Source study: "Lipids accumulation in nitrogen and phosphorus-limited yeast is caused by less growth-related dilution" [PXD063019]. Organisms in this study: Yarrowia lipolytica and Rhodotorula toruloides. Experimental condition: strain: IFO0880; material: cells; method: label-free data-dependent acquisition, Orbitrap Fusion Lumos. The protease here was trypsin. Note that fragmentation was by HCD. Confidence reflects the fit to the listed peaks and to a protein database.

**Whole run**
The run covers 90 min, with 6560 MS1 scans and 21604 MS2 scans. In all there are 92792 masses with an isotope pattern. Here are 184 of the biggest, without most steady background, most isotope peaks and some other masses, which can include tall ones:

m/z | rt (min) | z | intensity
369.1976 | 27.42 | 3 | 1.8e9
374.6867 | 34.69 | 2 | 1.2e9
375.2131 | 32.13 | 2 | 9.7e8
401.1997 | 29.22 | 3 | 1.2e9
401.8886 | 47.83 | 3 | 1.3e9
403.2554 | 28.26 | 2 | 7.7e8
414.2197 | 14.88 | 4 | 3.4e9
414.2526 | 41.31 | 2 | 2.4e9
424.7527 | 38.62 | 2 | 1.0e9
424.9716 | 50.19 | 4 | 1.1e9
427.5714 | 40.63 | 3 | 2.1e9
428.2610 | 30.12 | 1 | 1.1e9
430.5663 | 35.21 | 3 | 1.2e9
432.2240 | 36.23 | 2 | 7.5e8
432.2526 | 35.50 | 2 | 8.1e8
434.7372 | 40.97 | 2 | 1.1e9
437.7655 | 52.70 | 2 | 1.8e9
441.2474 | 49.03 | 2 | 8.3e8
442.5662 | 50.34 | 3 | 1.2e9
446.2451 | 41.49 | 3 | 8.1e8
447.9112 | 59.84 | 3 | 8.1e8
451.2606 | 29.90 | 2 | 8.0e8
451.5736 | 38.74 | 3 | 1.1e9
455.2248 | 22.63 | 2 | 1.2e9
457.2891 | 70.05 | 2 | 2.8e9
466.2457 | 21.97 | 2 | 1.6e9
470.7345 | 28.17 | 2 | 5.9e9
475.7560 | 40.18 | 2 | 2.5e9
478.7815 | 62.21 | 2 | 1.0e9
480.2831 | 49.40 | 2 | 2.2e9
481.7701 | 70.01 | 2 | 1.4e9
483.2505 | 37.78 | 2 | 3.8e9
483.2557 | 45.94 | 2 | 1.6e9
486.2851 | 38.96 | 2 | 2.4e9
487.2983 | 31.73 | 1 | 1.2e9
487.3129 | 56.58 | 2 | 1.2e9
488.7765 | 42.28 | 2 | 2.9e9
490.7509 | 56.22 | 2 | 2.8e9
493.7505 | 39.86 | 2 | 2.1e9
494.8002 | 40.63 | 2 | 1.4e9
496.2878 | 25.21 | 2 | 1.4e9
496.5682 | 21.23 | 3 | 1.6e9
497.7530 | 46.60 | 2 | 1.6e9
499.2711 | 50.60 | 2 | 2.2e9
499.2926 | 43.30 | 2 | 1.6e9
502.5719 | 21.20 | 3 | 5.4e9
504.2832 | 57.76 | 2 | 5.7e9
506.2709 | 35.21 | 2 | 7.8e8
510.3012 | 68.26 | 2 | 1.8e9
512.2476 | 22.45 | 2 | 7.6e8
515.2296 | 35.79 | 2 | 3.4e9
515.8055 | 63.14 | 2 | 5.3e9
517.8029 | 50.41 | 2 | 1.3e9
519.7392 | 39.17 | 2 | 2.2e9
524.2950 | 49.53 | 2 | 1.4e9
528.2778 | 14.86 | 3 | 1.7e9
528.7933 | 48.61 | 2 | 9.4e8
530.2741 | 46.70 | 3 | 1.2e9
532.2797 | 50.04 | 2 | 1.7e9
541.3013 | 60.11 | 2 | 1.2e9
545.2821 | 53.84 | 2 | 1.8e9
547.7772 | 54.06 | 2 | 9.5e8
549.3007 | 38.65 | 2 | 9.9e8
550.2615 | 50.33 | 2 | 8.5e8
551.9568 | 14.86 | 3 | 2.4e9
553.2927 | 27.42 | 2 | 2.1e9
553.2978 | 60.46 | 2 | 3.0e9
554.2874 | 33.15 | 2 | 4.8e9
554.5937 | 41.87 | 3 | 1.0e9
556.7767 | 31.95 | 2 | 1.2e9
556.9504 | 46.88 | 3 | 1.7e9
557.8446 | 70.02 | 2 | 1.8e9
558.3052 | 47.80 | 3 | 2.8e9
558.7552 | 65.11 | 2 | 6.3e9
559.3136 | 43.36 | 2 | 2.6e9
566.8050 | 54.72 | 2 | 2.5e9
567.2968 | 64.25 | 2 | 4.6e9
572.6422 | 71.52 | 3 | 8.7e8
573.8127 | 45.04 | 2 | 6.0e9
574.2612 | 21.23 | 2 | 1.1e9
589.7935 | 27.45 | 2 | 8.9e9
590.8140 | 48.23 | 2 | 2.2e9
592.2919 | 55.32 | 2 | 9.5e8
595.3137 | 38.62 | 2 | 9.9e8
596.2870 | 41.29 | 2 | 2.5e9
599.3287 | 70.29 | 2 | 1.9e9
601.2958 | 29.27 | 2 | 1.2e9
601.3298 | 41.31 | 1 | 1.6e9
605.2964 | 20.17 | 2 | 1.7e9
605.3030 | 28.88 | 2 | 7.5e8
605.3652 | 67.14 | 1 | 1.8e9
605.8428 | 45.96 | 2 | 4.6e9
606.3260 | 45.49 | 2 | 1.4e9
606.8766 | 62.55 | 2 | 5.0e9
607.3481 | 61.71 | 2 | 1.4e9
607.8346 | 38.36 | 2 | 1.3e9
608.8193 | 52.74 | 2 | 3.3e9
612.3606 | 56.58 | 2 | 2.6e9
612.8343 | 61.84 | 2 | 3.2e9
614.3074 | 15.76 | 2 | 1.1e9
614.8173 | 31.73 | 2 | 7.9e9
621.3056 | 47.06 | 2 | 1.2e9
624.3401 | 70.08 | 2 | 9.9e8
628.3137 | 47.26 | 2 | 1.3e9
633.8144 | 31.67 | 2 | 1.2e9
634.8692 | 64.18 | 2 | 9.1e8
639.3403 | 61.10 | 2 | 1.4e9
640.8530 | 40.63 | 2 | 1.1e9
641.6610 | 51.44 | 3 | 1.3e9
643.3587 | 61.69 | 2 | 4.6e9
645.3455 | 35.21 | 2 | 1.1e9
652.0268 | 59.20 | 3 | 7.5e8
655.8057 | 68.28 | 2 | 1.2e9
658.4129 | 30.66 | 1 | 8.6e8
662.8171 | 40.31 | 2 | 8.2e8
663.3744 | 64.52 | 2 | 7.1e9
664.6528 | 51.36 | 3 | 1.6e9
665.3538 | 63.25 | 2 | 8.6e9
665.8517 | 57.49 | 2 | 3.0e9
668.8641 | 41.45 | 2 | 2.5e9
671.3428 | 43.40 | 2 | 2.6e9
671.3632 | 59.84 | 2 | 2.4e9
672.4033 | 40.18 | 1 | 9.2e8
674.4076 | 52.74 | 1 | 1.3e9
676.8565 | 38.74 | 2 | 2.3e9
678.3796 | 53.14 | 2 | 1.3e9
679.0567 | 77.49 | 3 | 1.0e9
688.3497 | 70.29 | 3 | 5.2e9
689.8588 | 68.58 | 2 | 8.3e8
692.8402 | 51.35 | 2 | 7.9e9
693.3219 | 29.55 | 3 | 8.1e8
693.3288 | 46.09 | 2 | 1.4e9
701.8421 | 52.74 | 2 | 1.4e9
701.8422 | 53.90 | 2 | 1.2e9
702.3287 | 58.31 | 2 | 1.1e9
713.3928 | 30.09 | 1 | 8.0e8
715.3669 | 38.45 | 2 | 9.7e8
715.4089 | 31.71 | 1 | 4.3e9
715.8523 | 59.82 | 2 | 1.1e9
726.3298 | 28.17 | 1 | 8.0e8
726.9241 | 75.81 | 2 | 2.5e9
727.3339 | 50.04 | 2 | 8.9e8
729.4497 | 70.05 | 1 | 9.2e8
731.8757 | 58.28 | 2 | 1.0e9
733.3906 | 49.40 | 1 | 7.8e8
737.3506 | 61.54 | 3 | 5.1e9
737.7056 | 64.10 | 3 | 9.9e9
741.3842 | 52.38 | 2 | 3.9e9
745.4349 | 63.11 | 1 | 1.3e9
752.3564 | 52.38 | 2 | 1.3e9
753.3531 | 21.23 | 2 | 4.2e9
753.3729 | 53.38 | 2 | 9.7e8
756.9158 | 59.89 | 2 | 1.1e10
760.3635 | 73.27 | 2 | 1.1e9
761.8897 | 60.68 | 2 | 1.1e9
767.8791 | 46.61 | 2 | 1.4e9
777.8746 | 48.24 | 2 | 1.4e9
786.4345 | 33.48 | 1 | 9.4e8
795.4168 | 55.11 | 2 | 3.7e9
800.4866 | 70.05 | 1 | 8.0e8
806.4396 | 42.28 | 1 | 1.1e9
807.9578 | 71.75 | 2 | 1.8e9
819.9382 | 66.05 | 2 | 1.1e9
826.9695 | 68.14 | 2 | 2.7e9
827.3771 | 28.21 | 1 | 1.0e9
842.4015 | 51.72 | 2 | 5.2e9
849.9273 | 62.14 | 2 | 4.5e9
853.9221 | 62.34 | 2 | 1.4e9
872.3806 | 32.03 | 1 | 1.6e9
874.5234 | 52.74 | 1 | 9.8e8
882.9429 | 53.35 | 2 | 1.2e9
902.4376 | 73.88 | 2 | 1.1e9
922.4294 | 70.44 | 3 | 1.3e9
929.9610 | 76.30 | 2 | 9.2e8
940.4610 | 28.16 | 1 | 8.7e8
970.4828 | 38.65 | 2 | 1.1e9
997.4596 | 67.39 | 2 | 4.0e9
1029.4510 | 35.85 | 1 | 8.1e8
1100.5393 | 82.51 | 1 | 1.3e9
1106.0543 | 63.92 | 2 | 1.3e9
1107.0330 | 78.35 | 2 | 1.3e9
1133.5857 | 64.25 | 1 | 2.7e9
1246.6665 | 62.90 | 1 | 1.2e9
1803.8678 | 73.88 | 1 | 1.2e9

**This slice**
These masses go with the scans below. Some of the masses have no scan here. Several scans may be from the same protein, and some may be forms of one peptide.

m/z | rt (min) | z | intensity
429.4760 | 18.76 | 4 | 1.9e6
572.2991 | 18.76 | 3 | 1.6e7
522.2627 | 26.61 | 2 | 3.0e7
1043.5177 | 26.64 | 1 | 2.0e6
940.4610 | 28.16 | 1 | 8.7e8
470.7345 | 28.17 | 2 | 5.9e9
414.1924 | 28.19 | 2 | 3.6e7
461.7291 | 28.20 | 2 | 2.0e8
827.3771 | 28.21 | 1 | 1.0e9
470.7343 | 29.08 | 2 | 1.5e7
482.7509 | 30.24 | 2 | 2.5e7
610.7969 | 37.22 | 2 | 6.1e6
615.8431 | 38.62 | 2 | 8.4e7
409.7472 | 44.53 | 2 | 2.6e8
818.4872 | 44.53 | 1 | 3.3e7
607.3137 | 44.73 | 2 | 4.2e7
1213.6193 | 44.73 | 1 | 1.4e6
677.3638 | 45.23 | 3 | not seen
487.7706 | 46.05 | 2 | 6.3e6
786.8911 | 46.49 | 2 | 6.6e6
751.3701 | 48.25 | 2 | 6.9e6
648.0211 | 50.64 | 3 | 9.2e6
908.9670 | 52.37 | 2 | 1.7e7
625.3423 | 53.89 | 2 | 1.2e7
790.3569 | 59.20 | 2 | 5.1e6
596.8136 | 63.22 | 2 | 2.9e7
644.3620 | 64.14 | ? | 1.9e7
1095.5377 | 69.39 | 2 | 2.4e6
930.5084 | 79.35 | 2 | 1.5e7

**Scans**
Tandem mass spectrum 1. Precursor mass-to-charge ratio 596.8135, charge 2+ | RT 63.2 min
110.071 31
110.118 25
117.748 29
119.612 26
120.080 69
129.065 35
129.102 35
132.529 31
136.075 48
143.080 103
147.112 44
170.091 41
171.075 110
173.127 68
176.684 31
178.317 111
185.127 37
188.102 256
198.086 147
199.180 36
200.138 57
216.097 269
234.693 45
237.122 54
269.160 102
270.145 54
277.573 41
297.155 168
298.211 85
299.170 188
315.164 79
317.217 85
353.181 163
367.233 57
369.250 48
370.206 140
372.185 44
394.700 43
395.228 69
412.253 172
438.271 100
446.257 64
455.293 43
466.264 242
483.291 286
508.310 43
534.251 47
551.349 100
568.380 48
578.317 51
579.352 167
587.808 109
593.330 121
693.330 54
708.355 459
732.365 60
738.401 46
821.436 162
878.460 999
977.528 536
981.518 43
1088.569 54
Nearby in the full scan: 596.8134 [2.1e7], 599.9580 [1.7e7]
Peptide call: NTVGLDFEGLK
Estimated probability: 99%
Assigned peaks:
  147.112 y1
  317.217 y3
  446.257 y4
  593.330 y5
  708.355 y6
  821.436 y7
  878.460 y8
  977.528 y9
  216.097 b2
  315.164 b3
  372.185 b4
  129.102 y1-H2O
  198.086 b2-H2O
  297.155 b3-H2O
  188.102 a2
  587.808 parent-H2O^2+
  120.080 imm(F)

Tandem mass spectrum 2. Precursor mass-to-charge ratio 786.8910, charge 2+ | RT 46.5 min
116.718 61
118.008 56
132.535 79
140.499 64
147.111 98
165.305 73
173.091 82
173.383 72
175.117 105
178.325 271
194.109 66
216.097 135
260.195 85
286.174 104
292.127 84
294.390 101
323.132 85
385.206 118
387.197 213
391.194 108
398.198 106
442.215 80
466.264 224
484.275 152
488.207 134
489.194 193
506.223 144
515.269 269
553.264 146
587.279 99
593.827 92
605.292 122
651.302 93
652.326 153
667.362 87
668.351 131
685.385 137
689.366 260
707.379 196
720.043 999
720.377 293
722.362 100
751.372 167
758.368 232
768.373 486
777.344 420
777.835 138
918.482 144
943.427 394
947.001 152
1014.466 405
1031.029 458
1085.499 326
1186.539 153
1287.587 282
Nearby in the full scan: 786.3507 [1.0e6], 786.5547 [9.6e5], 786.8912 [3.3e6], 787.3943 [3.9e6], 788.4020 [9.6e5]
Peptide call: TAITTAAGQWGQPDR
Estimated probability: 99%
Assigned peaks:
  175.117 y1
  387.197 y3
  943.427 y8
  1014.466 y9
  1085.499 y10
  1186.539 y11
  1287.587 y12
  173.091 b2
  286.174 b3

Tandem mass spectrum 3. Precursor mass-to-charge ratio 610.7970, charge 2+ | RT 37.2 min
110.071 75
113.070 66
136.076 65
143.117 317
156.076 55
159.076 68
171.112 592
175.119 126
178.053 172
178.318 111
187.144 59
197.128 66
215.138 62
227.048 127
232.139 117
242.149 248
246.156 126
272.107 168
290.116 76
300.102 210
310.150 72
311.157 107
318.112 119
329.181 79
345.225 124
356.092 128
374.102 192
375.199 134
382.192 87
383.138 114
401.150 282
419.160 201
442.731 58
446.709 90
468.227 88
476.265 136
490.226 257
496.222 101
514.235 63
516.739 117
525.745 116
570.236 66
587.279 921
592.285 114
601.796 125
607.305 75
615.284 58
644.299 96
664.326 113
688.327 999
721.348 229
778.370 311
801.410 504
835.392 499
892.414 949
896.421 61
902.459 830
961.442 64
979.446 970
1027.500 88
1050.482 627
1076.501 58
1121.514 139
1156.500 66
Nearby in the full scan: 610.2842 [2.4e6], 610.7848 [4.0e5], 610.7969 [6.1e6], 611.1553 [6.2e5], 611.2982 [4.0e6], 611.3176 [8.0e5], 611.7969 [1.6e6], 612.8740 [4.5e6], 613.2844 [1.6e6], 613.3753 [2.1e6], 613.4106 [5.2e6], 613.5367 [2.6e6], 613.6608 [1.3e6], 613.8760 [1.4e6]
Peptide call: VAASGGGGGMMLGR
Estimated probability: 99%
Assigned peaks:
  175.119 y1
  232.139 y2
  345.225 y3
  476.265 y4
  607.305 y5
  664.326 y6
  721.348 y7
  778.370 y8
  835.392 y9
  892.414 y10
  446.709 y10^2+
  979.446 y11
  490.226 y11^2+
  1050.482 y12
  525.745 y12^2+
  1121.514 y13
  171.112 b2
  242.149 b3
  329.181 b4
  961.442 y11-H2O
  516.739 y12-H2O^2+
  143.117 a2
  601.796 parent-H2O^2+
  159.076 internal-AS

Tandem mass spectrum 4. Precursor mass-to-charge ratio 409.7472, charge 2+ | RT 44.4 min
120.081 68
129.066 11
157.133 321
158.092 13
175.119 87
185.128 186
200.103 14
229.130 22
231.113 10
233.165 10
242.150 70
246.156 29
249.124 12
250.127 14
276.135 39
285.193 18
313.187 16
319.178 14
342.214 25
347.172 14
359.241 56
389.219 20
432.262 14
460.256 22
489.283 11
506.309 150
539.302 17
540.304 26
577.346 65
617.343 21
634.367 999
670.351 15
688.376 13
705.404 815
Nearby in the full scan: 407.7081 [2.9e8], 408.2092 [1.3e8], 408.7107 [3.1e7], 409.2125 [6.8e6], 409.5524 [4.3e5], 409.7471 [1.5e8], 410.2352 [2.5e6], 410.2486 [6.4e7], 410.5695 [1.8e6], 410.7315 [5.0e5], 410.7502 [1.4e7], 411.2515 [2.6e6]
Peptide call: IAGAFLAR
Estimated probability: 99%
Assigned peaks:
  175.119 y1
  246.156 y2
  359.241 y3
  506.309 y4
  577.346 y5
  634.367 y6
  705.404 y7
  185.128 b2
  242.150 b3
  313.187 b4
  460.256 b5
  158.092 y1-NH3
  229.130 y2-NH3
  342.214 y3-NH3
  489.283 y4-NH3
  617.343 y6-NH3
  688.376 y7-NH3
  157.133 a2
  285.193 a4
  432.262 a5
  129.066 internal-AG
  200.103 internal-AGA
  276.135 internal-GAF
  347.172 internal-AGAF
  389.219 internal-GAFL
  120.081 imm(F)

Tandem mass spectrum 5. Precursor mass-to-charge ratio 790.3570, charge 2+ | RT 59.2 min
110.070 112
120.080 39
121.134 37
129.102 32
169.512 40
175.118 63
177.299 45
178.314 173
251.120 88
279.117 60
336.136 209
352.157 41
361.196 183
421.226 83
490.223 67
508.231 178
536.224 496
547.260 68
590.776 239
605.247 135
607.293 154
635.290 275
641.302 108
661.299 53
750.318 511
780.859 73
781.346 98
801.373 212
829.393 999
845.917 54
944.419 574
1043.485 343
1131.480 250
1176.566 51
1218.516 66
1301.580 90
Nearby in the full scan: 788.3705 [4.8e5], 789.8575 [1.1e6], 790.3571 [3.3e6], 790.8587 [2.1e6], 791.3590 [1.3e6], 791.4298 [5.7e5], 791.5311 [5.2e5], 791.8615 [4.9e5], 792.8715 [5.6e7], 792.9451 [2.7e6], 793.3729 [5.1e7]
Peptide call: MFGLGEGSPVDGNGDK
Estimated probability: 90%
Assigned peaks:
  490.223 y5
  605.247 y6
  801.373 y8
  1131.480 y12
  1301.580 y14
  279.117 b2
  336.136 b3
  635.290 b6
  129.102 y1-H2O
  251.120 a2
  781.346 parent-H2O^2+
  120.080 imm(F)

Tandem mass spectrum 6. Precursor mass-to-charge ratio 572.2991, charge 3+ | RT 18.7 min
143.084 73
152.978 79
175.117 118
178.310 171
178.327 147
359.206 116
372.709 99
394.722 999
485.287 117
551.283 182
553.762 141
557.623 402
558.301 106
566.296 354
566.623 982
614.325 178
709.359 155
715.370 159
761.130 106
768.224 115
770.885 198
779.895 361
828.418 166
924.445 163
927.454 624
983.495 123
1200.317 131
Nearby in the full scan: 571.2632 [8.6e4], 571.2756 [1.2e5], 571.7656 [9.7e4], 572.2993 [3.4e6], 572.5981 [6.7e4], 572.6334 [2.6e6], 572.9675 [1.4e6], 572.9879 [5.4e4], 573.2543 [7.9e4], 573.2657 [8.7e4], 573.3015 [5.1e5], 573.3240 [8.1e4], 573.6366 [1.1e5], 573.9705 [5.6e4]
Peptide call: RSLQETPDTTRAPSR
Estimated probability: 99%
Assigned peaks:
  175.117 y1
  359.206 y3
  394.722 y7^2+
  551.283 y10^2+
  779.895 y14^2+
  485.287 b4
  614.325 b5
  715.370 b6
  927.454 b8
  770.885 b14^2+
  983.495 y9-NH3
  566.296 parent-H2O^3+
  566.623 parent-NH3^3+

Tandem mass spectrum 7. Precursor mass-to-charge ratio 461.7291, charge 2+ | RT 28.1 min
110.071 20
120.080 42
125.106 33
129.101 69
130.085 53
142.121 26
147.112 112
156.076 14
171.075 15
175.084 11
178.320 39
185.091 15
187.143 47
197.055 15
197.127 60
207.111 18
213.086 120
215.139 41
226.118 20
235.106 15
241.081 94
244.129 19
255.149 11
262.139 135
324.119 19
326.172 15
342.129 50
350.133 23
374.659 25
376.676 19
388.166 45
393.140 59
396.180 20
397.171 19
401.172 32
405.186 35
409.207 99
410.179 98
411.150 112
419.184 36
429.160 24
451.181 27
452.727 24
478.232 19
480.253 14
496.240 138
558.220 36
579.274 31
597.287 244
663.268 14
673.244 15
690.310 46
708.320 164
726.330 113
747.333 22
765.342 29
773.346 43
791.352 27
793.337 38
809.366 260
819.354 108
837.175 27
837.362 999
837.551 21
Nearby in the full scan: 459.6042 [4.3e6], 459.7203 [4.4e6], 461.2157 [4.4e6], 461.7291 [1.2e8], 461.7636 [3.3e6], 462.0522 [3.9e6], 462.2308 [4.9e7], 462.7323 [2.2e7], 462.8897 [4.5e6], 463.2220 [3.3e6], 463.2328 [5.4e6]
Peptide call: LTE(-h2o)TSFDK
Estimated probability: 80%
Lower-ranked matches: LT(-h2o)ETSFDK, probability 5%
Positional isomers that this scan does not fully resolve.
Assigned peaks (best match):
  147.112 y1
  262.139 y2
  409.207 y3
  496.240 y4
  597.287 y5
  708.320 y6
  809.366 y7
  405.186 y7^2+
  215.139 b2
  326.172 b3
  129.101 y1-H2O
  130.085 y1-NH3
  244.129 y2-H2O
  478.232 y4-H2O
  579.274 y5-H2O
  690.310 y6-H2O
  791.352 y7-H2O
  396.180 y7-H2O^2+
  197.127 b2-H2O
  187.143 a2
  452.727 parent-H2O^2+
  350.133 internal-SFD
  451.181 internal-TSFD
  120.080 imm(F)

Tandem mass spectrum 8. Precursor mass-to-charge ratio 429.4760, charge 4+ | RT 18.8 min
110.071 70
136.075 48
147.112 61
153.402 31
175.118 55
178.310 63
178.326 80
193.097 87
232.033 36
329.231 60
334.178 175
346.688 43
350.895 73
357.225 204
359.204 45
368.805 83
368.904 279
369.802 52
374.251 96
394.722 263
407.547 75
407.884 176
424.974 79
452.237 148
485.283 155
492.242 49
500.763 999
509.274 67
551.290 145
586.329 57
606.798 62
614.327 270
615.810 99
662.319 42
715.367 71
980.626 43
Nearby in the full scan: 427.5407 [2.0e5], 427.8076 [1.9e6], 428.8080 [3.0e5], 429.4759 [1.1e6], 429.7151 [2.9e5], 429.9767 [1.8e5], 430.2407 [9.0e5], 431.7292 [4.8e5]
Same neutral mass as scan 6, at another charge and at about the same time. The peaks in common include scan 6's b4, b5, b6, y1, y3, y7^2+ and y10^2+.
Peptide call: RSLQETPDTTRAPSR
Estimated probability: 99%
Assigned peaks:
  175.118 y1
  359.204 y3
  394.722 y7^2+
  452.237 y8^2+
  500.763 y9^2+
  334.178 y9^3+
  551.290 y10^2+
  615.810 y11^2+
  357.225 b3
  485.283 b4
  614.327 b5
  715.367 b6
  606.798 y11-H2O^2+
  329.231 a3
  586.329 a5
  424.974 parent-H2O^4+

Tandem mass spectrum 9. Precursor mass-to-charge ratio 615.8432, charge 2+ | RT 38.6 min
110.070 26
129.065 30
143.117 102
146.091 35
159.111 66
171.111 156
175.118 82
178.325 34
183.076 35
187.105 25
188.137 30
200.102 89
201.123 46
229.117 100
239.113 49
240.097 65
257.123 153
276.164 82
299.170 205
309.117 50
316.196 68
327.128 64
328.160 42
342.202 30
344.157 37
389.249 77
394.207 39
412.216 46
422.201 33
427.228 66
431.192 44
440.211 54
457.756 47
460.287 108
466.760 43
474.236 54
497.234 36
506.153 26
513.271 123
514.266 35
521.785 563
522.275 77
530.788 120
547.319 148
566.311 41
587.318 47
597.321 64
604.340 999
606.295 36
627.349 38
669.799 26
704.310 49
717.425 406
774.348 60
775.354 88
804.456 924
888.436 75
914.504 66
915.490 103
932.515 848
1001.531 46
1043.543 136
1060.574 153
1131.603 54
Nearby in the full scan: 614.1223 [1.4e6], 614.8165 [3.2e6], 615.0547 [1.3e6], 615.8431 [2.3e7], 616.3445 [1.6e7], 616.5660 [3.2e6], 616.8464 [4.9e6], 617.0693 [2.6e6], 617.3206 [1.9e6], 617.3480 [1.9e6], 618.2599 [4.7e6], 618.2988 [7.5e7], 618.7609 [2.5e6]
Peptide call: VAQQSLGSALTR
Estimated probability: 99%
Assigned peaks:
  175.118 y1
  276.164 y2
  389.249 y3
  460.287 y4
  547.319 y5
  604.340 y6
  717.425 y7
  804.456 y8
  932.515 y9
  466.760 y9^2+
  1060.574 y10
  530.788 y10^2+
  1131.603 y11
  566.311 y11^2+
  171.111 b2
  299.170 b3
  427.228 b4
  514.266 b5
  627.349 b6
  587.318 y6-NH3
  914.504 y9-H2O
  915.490 y9-NH3
  457.756 y9-H2O^2+
  1043.543 y10-NH3
  521.785 y10-H2O^2+
  522.275 y10-NH3^2+
  497.234 b5-NH3
  143.117 a2
  200.102 internal-AQ
  201.123 internal-SL
  257.123 internal-QQ
  328.160 internal-AQQ
  344.157 internal-QQS

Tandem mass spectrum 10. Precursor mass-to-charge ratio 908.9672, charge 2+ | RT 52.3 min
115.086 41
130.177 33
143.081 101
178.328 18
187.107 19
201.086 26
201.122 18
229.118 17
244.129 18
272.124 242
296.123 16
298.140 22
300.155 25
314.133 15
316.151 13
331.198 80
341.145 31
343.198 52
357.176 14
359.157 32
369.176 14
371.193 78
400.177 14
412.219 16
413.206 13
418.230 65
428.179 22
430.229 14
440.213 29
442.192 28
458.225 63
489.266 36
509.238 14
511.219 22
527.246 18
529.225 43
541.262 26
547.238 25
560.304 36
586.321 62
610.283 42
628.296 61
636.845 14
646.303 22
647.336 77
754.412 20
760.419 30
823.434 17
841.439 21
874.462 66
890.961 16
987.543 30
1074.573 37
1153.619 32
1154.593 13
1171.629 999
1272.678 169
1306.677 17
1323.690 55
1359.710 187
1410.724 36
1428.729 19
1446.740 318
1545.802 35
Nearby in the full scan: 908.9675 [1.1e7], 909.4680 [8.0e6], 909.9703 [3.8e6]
Peptide call: AAEVSSTPSLNLSAASPSK
Estimated probability: 99%
Assigned peaks:
  331.198 y3
  418.230 y4
  489.266 y5
  560.304 y6
  647.336 y7
  760.419 y8
  874.462 y9
  987.543 y10
  1074.573 y11
  1171.629 y12
  586.321 y12^2+
  1272.678 y13
  636.845 y13^2+
  1359.710 y14
  1446.740 y15
  1545.802 y16
  143.081 b2
  272.124 b3
  371.193 b4
  458.225 b5
  646.303 b7
  1153.619 y12-H2O
  1428.729 y15-H2O
  440.213 b5-H2O
  527.246 b6-H2O
  628.296 b7-H2O
  115.086 a2
  244.129 a3
  343.198 a4
  430.229 a5
  187.107 internal-VS
  201.086 internal-AE
  201.122 internal-SL
  229.118 internal-EV
  298.140 internal-EVS-H2O
  300.155 internal-AEV
  316.151 internal-EVS
  412.219 internal-PSLN

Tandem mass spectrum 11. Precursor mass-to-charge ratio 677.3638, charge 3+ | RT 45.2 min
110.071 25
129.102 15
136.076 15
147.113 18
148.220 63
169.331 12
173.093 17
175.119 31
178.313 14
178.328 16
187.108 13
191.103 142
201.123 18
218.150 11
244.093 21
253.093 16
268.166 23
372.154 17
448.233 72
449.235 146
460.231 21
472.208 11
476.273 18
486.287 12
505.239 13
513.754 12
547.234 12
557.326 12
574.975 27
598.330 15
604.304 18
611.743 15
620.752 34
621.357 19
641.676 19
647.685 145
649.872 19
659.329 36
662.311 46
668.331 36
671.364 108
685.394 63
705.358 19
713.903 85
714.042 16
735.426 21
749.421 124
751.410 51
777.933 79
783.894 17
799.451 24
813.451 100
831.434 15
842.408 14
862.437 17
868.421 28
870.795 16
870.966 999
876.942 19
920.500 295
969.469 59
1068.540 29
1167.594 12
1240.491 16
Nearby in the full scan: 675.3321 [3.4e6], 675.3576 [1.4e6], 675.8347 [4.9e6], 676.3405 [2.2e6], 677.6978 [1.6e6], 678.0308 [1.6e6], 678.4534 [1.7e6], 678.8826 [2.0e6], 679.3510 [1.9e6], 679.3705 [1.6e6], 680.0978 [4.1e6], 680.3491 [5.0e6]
Peptide call: RYSQRPLIVQGAGAGADVTA
Estimated probability: 99%
Assigned peaks:
  191.103 y2
  604.304 y7
  557.326 b9^2+
  621.357 b10^2+
  649.872 b11^2+
  685.394 b12^2+
  713.903 b13^2+
  749.421 b14^2+
  777.933 b15^2+
  813.451 b16^2+
  870.966 b17^2+
  920.500 b18^2+
  173.093 y2-H2O
  671.364 parent-H2O^3+
  201.123 internal-VT
  244.093 internal-GAD
  136.076 imm(Y)

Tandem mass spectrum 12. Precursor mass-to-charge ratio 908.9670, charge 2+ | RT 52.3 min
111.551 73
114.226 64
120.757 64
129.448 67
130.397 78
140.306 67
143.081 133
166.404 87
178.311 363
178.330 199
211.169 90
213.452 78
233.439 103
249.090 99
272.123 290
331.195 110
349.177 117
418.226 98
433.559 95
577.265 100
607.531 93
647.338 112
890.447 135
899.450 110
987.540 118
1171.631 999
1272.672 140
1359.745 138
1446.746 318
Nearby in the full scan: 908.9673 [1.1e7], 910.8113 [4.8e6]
The same precursor as scan 10 and at about the same time. Shared peaks include that scan's b3, y3, y4, y7, y10, y12, y13 and y15.
Peptide call: AAEVSSTPSLNLSAASPSK
Estimated probability: 99%
Assigned peaks:
  331.195 y3
  418.226 y4
  647.338 y7
  987.540 y10
  1171.631 y12
  1272.672 y13
  1446.746 y15
  143.081 b2
  272.123 b3

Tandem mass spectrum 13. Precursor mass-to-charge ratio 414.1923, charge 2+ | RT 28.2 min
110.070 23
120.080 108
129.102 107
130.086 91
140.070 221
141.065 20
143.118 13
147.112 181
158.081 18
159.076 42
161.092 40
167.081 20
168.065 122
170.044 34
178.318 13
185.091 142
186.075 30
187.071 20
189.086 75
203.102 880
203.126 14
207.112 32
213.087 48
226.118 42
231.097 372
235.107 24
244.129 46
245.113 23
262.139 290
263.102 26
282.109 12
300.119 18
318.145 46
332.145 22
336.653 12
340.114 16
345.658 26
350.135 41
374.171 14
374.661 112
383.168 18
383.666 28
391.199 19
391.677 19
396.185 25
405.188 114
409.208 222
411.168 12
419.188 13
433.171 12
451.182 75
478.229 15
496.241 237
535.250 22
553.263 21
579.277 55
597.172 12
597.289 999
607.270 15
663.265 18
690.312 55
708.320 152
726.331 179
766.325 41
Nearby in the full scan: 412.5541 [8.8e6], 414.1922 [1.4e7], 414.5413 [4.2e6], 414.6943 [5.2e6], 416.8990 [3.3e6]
Peptide call: TETSFDK
Estimated probability: 99%
Assigned peaks:
  147.112 y1
  262.139 y2
  409.208 y3
  496.241 y4
  597.289 y5
  726.331 y6
  231.097 b2
  332.145 b3
  129.102 y1-H2O
  130.086 y1-NH3
  244.129 y2-H2O
  245.113 y2-NH3
  391.199 y3-H2O
  478.229 y4-H2O
  579.277 y5-H2O
  708.320 y6-H2O
  213.087 b2-H2O
  663.265 b6-H2O
  203.102 a2
  405.188 parent-H2O^2+
  161.092 internal-TS-CO
  189.086 internal-TS
  207.112 internal-SF-CO
  235.107 internal-SF
  263.102 internal-FD
  350.135 internal-SFD
  451.182 internal-TSFD
  120.080 imm(F)

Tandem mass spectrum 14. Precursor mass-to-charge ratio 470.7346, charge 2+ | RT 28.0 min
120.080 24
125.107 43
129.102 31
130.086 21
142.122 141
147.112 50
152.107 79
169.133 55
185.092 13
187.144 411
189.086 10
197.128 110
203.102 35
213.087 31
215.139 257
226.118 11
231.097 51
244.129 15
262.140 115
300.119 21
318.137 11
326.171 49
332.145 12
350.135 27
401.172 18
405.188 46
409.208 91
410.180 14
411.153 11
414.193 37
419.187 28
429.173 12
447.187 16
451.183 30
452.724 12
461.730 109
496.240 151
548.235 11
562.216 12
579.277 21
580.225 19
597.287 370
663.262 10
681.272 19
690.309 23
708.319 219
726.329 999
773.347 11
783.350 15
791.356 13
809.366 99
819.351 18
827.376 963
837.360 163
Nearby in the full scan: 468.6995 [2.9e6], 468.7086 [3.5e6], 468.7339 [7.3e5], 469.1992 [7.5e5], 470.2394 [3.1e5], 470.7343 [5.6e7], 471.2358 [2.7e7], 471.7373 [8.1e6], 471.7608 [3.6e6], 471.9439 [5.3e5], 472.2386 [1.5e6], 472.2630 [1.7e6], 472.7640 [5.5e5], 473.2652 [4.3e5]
Against scan 13, this peptide measures about 113.08 Da heavier. The two peak together, so the shorter may have broken off the longer in the ion source. Recurring here: scan 13's y1, y2, y3, y4, y5 and y6.
Peptide call: LTETSFDK
Estimated probability: 99%
Assigned peaks:
  147.112 y1
  262.140 y2
  409.208 y3
  496.240 y4
  597.287 y5
  726.329 y6
  827.376 y7
  414.193 y7^2+
  215.139 b2
  129.102 y1-H2O
  130.086 y1-NH3
  244.129 y2-H2O
  579.277 y5-H2O
  708.319 y6-H2O
  809.366 y7-H2O
  405.188 y7-H2O^2+
  197.128 b2-H2O
  326.171 b3-H2O
  187.144 a2
  461.730 parent-H2O^2+
  189.086 internal-TS
  203.102 internal-TE-CO
  213.087 internal-TE-H2O
  231.097 internal-TE
  332.145 internal-TET
  350.135 internal-SFD
  451.183 internal-TSFD
  120.080 imm(F)

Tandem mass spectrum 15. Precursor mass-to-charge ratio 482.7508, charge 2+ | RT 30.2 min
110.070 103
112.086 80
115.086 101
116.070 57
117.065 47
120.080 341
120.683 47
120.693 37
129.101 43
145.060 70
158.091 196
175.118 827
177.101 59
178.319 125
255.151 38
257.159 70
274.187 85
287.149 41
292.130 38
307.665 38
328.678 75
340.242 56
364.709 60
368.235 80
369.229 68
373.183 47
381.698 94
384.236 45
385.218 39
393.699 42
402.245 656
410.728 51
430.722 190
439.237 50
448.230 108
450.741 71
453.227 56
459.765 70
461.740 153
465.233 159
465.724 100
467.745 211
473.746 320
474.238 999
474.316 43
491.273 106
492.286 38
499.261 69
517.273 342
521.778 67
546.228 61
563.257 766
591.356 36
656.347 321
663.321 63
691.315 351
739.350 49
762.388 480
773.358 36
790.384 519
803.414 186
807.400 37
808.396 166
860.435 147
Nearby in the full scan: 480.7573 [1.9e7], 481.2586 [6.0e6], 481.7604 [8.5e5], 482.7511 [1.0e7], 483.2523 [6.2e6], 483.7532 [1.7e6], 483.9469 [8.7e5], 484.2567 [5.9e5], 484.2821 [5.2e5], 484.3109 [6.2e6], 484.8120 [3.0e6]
Peptide call: SGFRDQVR
Estimated probability: 99%
Assigned peaks:
  175.118 y1
  274.187 y2
  402.245 y3
  517.273 y4
  410.728 y6^2+
  439.237 y7^2+
  145.060 b2
  292.130 b3
  448.230 b4
  563.257 b5
  691.315 b6
  790.384 b7
  158.091 y1-NH3
  257.159 y2-NH3
  384.236 y3-H2O
  385.218 y3-NH3
  499.261 y4-H2O
  656.347 y5-NH3
  328.678 y5-NH3^2+
  803.414 y6-NH3
  860.435 y7-NH3
  430.722 y7-NH3^2+
  546.228 b5-NH3
  773.358 b7-NH3
  117.065 a2
  663.321 a6
  762.388 a7
  473.746 parent-H2O^2+
  474.238 parent-NH3^2+
  112.086 imm(R-NH3)
  120.080 imm(F)

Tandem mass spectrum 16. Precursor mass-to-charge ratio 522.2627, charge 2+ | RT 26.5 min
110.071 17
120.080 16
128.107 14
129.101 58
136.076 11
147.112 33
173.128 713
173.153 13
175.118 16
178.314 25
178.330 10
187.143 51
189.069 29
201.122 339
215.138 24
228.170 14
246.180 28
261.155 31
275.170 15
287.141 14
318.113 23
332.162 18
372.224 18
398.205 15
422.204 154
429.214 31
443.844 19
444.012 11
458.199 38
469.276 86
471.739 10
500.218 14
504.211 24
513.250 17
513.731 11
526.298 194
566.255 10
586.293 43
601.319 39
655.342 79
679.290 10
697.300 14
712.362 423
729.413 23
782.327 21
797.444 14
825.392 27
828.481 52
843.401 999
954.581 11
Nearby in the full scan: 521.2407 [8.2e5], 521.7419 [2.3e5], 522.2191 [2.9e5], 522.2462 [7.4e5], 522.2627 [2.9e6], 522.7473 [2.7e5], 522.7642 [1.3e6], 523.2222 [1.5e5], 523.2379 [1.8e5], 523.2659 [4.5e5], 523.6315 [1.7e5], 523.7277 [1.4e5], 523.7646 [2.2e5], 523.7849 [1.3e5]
Peptide call: TVMGEGPPGAK
Estimated probability: 99%
Assigned peaks:
  147.112 y1
  275.170 y3
  372.224 y4
  469.276 y5
  526.298 y6
  655.342 y7
  712.362 y8
  843.401 y9
  422.204 y9^2+
  471.739 y10^2+
  201.122 b2
  332.162 b3
  129.101 y1-H2O
  825.392 y9-H2O
  500.218 b5-H2O
  173.128 a2
  189.069 internal-MG
  318.113 internal-MGE

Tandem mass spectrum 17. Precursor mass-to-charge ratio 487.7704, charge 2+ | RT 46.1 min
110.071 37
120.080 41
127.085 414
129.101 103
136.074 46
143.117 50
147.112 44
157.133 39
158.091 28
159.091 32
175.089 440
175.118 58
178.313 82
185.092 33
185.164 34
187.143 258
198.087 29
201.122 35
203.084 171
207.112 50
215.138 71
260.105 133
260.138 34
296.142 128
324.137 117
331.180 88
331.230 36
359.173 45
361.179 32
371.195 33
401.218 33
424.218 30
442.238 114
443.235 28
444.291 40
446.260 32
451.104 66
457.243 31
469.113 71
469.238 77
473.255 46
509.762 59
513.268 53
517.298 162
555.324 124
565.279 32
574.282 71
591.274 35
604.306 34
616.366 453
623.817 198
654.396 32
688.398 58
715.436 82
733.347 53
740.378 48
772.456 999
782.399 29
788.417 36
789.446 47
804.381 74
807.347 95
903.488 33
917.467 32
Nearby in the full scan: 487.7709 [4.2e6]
Peptide call: AMGVVADAIK
Estimated probability: 99%
Assigned peaks:
  147.112 y1
  331.230 y3
  446.260 y4
  517.298 y5
  616.366 y6
  715.436 y7
  772.456 y8
  903.488 y9
  203.084 b2
  260.105 b3
  359.173 b4
  129.101 y1-H2O
  175.089 a2
  331.180 a4

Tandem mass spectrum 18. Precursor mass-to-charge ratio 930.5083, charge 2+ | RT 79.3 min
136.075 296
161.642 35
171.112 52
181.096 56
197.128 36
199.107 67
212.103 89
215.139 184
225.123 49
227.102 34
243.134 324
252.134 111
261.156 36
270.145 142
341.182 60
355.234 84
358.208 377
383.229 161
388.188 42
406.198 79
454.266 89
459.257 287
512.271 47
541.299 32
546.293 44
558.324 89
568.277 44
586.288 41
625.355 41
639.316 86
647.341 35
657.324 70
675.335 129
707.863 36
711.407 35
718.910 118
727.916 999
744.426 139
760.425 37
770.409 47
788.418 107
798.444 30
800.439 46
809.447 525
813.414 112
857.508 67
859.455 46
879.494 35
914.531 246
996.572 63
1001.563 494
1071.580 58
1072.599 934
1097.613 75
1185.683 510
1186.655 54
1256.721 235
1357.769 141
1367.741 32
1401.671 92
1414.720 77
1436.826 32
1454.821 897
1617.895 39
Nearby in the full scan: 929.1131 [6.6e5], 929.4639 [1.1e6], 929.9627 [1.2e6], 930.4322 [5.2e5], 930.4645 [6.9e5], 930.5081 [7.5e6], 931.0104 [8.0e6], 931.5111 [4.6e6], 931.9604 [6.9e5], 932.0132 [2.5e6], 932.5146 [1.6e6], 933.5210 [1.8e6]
Peptide call: ELYPTAIASGLSVVTPNK
Estimated probability: 99%
Assigned peaks:
  261.156 y2
  358.208 y3
  459.257 y4
  558.324 y5
  744.426 y7
  857.508 y8
  914.531 y9
  1001.563 y10
  1072.599 y11
  1185.683 y12
  1256.721 y13
  1357.769 y14
  1454.821 y15
  727.916 y15^2+
  1617.895 y16
  809.447 y16^2+
  243.134 b2
  406.198 b3
  675.335 b6
  788.418 b7
  859.455 b8
  341.182 y3-NH3
  541.299 y5-NH3
  718.910 y15-H2O^2+
  800.439 y16-H2O^2+
  225.123 b2-H2O
  388.188 b3-H2O
  586.288 b5-H2O
  657.324 b6-H2O
  770.409 b7-H2O
  215.139 a2
  647.341 a6
  760.425 a7
  171.112 internal-GL
  181.096 internal-PT-H2O
  199.107 internal-PT
  212.103 internal-PN
  252.134 internal-PTA-H2O
  270.145 internal-PTA
  383.229 internal-PTAI
  454.266 internal-PTAIA
  136.075 imm(Y)

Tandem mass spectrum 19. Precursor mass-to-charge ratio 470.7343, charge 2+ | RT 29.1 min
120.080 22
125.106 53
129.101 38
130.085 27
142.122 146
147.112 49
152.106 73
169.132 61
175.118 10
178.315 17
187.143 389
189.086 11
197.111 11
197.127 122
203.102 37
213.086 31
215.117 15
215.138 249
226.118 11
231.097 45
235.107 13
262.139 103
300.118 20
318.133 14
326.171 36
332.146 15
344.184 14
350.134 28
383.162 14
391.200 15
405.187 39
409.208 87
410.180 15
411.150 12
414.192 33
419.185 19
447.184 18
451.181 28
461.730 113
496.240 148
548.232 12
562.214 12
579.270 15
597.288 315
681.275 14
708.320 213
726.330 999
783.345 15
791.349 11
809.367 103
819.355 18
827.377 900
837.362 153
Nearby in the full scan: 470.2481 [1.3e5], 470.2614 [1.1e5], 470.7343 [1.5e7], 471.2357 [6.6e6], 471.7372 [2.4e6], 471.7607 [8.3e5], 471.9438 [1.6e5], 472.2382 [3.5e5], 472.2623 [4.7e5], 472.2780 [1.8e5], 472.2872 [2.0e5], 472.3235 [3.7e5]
The same precursor as scan 14. Shared peaks include that scan's y1, y2, y3, y4, y5, y6, y7 and y7^2+.
Peptide call: LTETSFDK
Estimated probability: 99%
Assigned peaks:
  147.112 y1
  262.139 y2
  409.208 y3
  496.240 y4
  597.288 y5
  726.330 y6
  827.377 y7
  414.192 y7^2+
  215.138 b2
  344.184 b3
  129.101 y1-H2O
  130.085 y1-NH3
  391.200 y3-H2O
  708.320 y6-H2O
  809.367 y7-H2O
  405.187 y7-H2O^2+
  197.127 b2-H2O
  326.171 b3-H2O
  187.143 a2
  461.730 parent-H2O^2+
  189.086 internal-TS
  203.102 internal-TE-CO
  213.086 internal-TE-H2O
  231.097 internal-TE
  235.107 internal-SF
  332.146 internal-TET
  350.134 internal-SFD
  451.181 internal-TSFD
  120.080 imm(F)

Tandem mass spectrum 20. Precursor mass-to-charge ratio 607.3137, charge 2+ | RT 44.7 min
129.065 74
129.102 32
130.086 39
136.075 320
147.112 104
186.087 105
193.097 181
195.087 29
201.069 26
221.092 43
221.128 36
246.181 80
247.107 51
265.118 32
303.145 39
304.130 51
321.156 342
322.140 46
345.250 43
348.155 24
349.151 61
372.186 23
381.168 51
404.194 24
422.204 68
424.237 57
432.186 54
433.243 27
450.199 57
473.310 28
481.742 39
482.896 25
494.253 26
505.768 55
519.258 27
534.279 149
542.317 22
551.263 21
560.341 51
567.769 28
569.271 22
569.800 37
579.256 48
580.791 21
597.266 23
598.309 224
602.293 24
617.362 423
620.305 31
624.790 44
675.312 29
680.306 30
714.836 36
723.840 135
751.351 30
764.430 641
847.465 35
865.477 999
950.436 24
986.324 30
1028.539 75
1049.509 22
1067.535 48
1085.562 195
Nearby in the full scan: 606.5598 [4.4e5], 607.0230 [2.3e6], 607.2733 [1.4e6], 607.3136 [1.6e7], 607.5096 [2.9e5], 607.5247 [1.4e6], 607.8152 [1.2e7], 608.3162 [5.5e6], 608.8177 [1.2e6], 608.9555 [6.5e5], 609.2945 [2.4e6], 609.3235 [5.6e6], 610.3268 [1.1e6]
Peptide call: GAGYTFGSQVVK
Estimated probability: 99%
Assigned peaks:
  147.112 y1
  246.181 y2
  345.250 y3
  473.310 y4
  560.341 y5
  617.362 y6
  764.430 y7
  865.477 y8
  433.243 y8^2+
  1028.539 y9
  1085.562 y10
  129.065 b2
  186.087 b3
  349.151 b4
  450.199 b5
  597.266 b6
  129.102 y1-H2O
  130.086 y1-NH3
  847.465 y8-H2O
  424.237 y8-H2O^2+
  505.768 y9-H2O^2+
  534.279 y10-H2O^2+
  569.800 y11-H2O^2+
  432.186 b5-H2O
  579.256 b6-H2O
  950.436 b10-H2O
  1049.509 b11-H2O
  321.156 a4
  422.204 a5
  569.271 a6
  598.309 parent-H2O^2+
  193.097 internal-GY-CO
  221.092 internal-GY
  247.107 internal-YT-H2O
  265.118 internal-YT
  304.130 internal-GYT-H2O
  322.140 internal-GYT
  372.186 internal-GSQV
  136.075 imm(Y)

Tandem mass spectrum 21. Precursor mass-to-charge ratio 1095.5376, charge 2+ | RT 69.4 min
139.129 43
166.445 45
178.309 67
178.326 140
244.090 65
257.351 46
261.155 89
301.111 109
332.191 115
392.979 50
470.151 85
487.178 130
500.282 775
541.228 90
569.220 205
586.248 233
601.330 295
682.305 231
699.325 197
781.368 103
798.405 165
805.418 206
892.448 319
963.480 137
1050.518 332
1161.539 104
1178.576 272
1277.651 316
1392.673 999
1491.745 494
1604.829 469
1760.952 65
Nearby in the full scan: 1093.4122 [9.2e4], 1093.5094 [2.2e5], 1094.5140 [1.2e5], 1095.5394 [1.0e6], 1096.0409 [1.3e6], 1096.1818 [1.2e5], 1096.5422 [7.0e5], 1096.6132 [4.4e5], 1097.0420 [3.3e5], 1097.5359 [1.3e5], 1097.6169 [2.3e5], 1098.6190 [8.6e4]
Peptide call: DANEGVLVDVQSASGFTPAANK
Estimated probability: 99%
Assigned peaks:
  261.155 y2
  332.191 y3
  500.282 y5
  601.330 y6
  805.418 y8
  892.448 y9
  963.480 y10
  1050.518 y11
  1178.576 y12
  1277.651 y13
  1392.673 y14
  1491.745 y15
  1604.829 y16
  301.111 b3
  487.178 b5
  586.248 b6
  699.325 b7
  798.405 b8
  1161.539 y12-NH3
  470.151 b5-NH3
  569.220 b6-NH3
  682.305 b7-NH3
  781.368 b8-NH3
  244.090 internal-NE

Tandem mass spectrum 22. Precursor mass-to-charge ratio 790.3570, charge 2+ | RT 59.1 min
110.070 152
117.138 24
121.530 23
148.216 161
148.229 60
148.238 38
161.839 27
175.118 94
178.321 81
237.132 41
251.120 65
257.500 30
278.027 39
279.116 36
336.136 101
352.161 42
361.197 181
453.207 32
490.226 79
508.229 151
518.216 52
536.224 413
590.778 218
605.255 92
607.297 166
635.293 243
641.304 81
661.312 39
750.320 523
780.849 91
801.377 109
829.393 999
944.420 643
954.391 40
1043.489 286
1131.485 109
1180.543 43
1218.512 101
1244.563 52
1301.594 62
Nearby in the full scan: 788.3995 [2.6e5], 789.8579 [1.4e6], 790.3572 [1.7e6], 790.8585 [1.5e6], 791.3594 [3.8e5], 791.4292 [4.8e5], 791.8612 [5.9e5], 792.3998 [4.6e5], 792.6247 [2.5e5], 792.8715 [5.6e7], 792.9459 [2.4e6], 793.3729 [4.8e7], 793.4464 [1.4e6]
Same precursor as scan 5 and at about the same time. The peaks in common include scan 5's b2, b3, b6, y5, y6, y8, y12 and y14.
Peptide call: MFGLGEGSPVDGNGDK
Estimated probability: 90%
Assigned peaks:
  490.226 y5
  605.255 y6
  801.377 y8
  1131.485 y12
  1244.563 y13
  1301.594 y14
  279.116 b2
  336.136 b3
  635.293 b6
  251.120 a2

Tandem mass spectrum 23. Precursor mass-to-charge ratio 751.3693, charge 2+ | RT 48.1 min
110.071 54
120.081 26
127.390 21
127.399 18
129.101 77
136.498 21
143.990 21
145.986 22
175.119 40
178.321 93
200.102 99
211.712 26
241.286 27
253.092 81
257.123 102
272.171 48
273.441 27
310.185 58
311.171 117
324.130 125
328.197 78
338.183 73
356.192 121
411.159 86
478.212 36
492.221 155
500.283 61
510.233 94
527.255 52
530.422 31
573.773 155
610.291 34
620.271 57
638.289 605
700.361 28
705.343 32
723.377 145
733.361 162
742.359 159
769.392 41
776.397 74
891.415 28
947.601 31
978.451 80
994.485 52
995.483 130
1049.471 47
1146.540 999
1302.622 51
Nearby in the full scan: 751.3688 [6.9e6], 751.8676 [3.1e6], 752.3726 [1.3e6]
Peptide call: QAGVPASDFEPVER
Estimated probability: 98%
Assigned peaks:
  175.119 y1
  500.283 y4
  776.397 y6
  891.415 y7
  978.451 y8
  1146.540 y10
  573.773 y10^2+
  1302.622 y12
  200.102 b2
  257.123 b3
  356.192 b4
  338.183 b4-H2O
  328.197 a4
  742.359 parent-H2O^2+
  120.081 imm(F)

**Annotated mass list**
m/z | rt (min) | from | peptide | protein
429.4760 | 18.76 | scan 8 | RSLQETPDTTRAPSR | BY PROTMAP: gi|472584498|gb|EMS22092.1| MFS transporter, siderophore-iron:H+ symporter [Rhodosporidium toruloides NP11] gi|647395161|emb|CDR36381.1| RHTO0S02e01376g1_1 [Rhodosporidium toruloides] (A0A0K3CP58)
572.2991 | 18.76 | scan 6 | RSLQETPDTTRAPSR | BY PROTMAP: gi|472584498|gb|EMS22092.1| MFS transporter, siderophore-iron:H+ symporter [Rhodosporidium toruloides NP11] gi|647395161|emb|CDR36381.1| RHTO0S02e01376g1_1 [Rhodosporidium toruloides] (A0A0K3CP58)
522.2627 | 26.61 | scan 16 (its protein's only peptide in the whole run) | TVMGEGPPGAK | BY PROTMAP: gi|814541231|emb|CEQ41447.1| SPOSA6832_03156, partial [Sporidiobolus salmonicolor] (A0A0K3CIM7) (rests on one peptide)
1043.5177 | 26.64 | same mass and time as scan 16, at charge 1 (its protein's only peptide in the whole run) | TVMGEGPPGAK | BY PROTMAP: gi|814541231|emb|CEQ41447.1| SPOSA6832_03156, partial [Sporidiobolus salmonicolor] (A0A0K3CIM7) (rests on one peptide)
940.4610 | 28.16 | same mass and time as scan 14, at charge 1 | LTETSFDK | Translationally-controlled tumor protein homolog (A0A0K3C766)
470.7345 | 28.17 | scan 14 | LTETSFDK | Translationally-controlled tumor protein homolog (A0A0K3C766)
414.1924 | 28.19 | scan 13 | TETSFDK | Translationally-controlled tumor protein homolog (A0A0K3C766)
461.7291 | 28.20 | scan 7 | LTE(-h2o)TSFDK (site uncertain) | Translationally-controlled tumor protein homolog (A0A0K3C766)
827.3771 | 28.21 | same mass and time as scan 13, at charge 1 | TETSFDK | Translationally-controlled tumor protein homolog (A0A0K3C766)
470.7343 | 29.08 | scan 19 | LTETSFDK | Translationally-controlled tumor protein homolog (A0A0K3C766)
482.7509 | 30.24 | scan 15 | SGFRDQVR | cysteine--tRNA ligase (A0A0K3CMW0)
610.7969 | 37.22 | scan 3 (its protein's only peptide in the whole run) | VAASGGGGGMMLGR | RHTO0S06e10858g1_1 (A0A061B3E8) (rests on one peptide)
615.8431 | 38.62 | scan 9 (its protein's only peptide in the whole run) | VAQQSLGSALTR | RHTO0S09e03862g1_1 (A0A061B4J3) (rests on one peptide)
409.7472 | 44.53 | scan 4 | IAGAFLAR | Aspartate aminotransferase (A0A511KD06)
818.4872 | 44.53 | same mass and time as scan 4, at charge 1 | IAGAFLAR | Aspartate aminotransferase (A0A511KD06)
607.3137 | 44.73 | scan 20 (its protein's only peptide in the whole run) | GAGYTFGSQVVK | Serine/threonine-protein phosphatase (A0A511KCG4) (rests on one peptide)
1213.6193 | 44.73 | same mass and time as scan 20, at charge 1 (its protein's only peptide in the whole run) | GAGYTFGSQVVK | Serine/threonine-protein phosphatase (A0A511KCG4) (rests on one peptide)
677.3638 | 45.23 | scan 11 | RYSQRPLIVQGAGAGADVTA | Homoserine dehydrogenase (A0A0K3CD65)
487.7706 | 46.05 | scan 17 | AMGVVADAIK | Homoserine dehydrogenase (A0A0K3CD65)
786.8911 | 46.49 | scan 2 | TAITTAAGQWGQPDR | BY PROTMAP: gi|472584498|gb|EMS22092.1| MFS transporter, siderophore-iron:H+ symporter [Rhodosporidium toruloides NP11] gi|647395161|emb|CDR36381.1| RHTO0S02e01376g1_1 [Rhodosporidium toruloides] (A0A0K3CP58)
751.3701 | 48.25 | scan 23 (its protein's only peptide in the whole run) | QAGVPASDFEPVER | BY PROTMAP: gi|472587409|gb|EMS24908.1| haloacid dehalogenase-like hydrolase [Rhodosporidium toruloides NP11] gi|647401340|emb|CDR47514.1| RHTO0S14e04588g1_1 [Rhodosporidium toruloides] (A0A0K3CAI8) (rests on one peptide)
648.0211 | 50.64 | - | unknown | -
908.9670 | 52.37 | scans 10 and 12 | AAEVSSTPSLNLSAASPSK | Uncharacterized protein (A0A0K3CEB6)
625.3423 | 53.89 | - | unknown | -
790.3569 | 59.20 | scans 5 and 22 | MFGLGEGSPVDGNGDK | cysteine--tRNA ligase (A0A0K3CMW0)
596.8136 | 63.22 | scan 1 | NTVGLDFEGLK | Aspartate aminotransferase (A0A511KD06)
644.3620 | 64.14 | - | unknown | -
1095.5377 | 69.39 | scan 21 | DANEGVLVDVQSASGFTPAANK | Uncharacterized protein (A0A0K3CEB6)
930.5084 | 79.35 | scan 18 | ELYPTAIASGLSVVTPNK | Homoserine dehydrogenase (A0A0K3CD65)

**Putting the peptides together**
- Scans 1 and 4: 2 peptides of Aspartate aminotransferase (Rt10032_c05g2275, A0A511KD06). These scans cover residues 132-139 and 177-187 of its 425 residues.
- Scans 2, 6 and 8: 2 peptides of BY PROTMAP: gi|472584498|gb|EMS22092.1| MFS transporter, siderophore-iron:H+ symporter [Rhodosporidium toruloides NP11] gi|647395161|emb|CDR36381.1| RHTO0S02e01376g1_1 [Rhodosporidium toruloides] (FGENESH: predicted gene_17.118, A0A0K3CP58). These scans cover residues 23-37 and 533-547 of its 605 residues.
- Scans 5, 15 and 22: 2 peptides of cysteine--tRNA ligase (FGENESH: predicted gene_11.147, A0A0K3CMW0). These scans cover residues 578-593 and 623-630 of its 779 residues.
- Scans 7, 13, 14 and 19: 2 peptides of Translationally-controlled tumor protein homolog (FGENESH: predicted gene_1.141, A0A0K3C766). These scans cover residues 73-80 of its 167 residues.
- Scans 10, 12 and 21: 2 peptides of Uncharacterized protein (FGENESH: predicted gene_7.310, A0A0K3CEB6). These scans cover residues 59-80 and 860-878 of its 1342 residues.
- Scans 11, 17 and 18: 3 peptides of Homoserine dehydrogenase (FGENESH: predicted gene_2.156, A0A0K3CD65). These scans cover residues 251-268 and 494-522 of its 533 residues.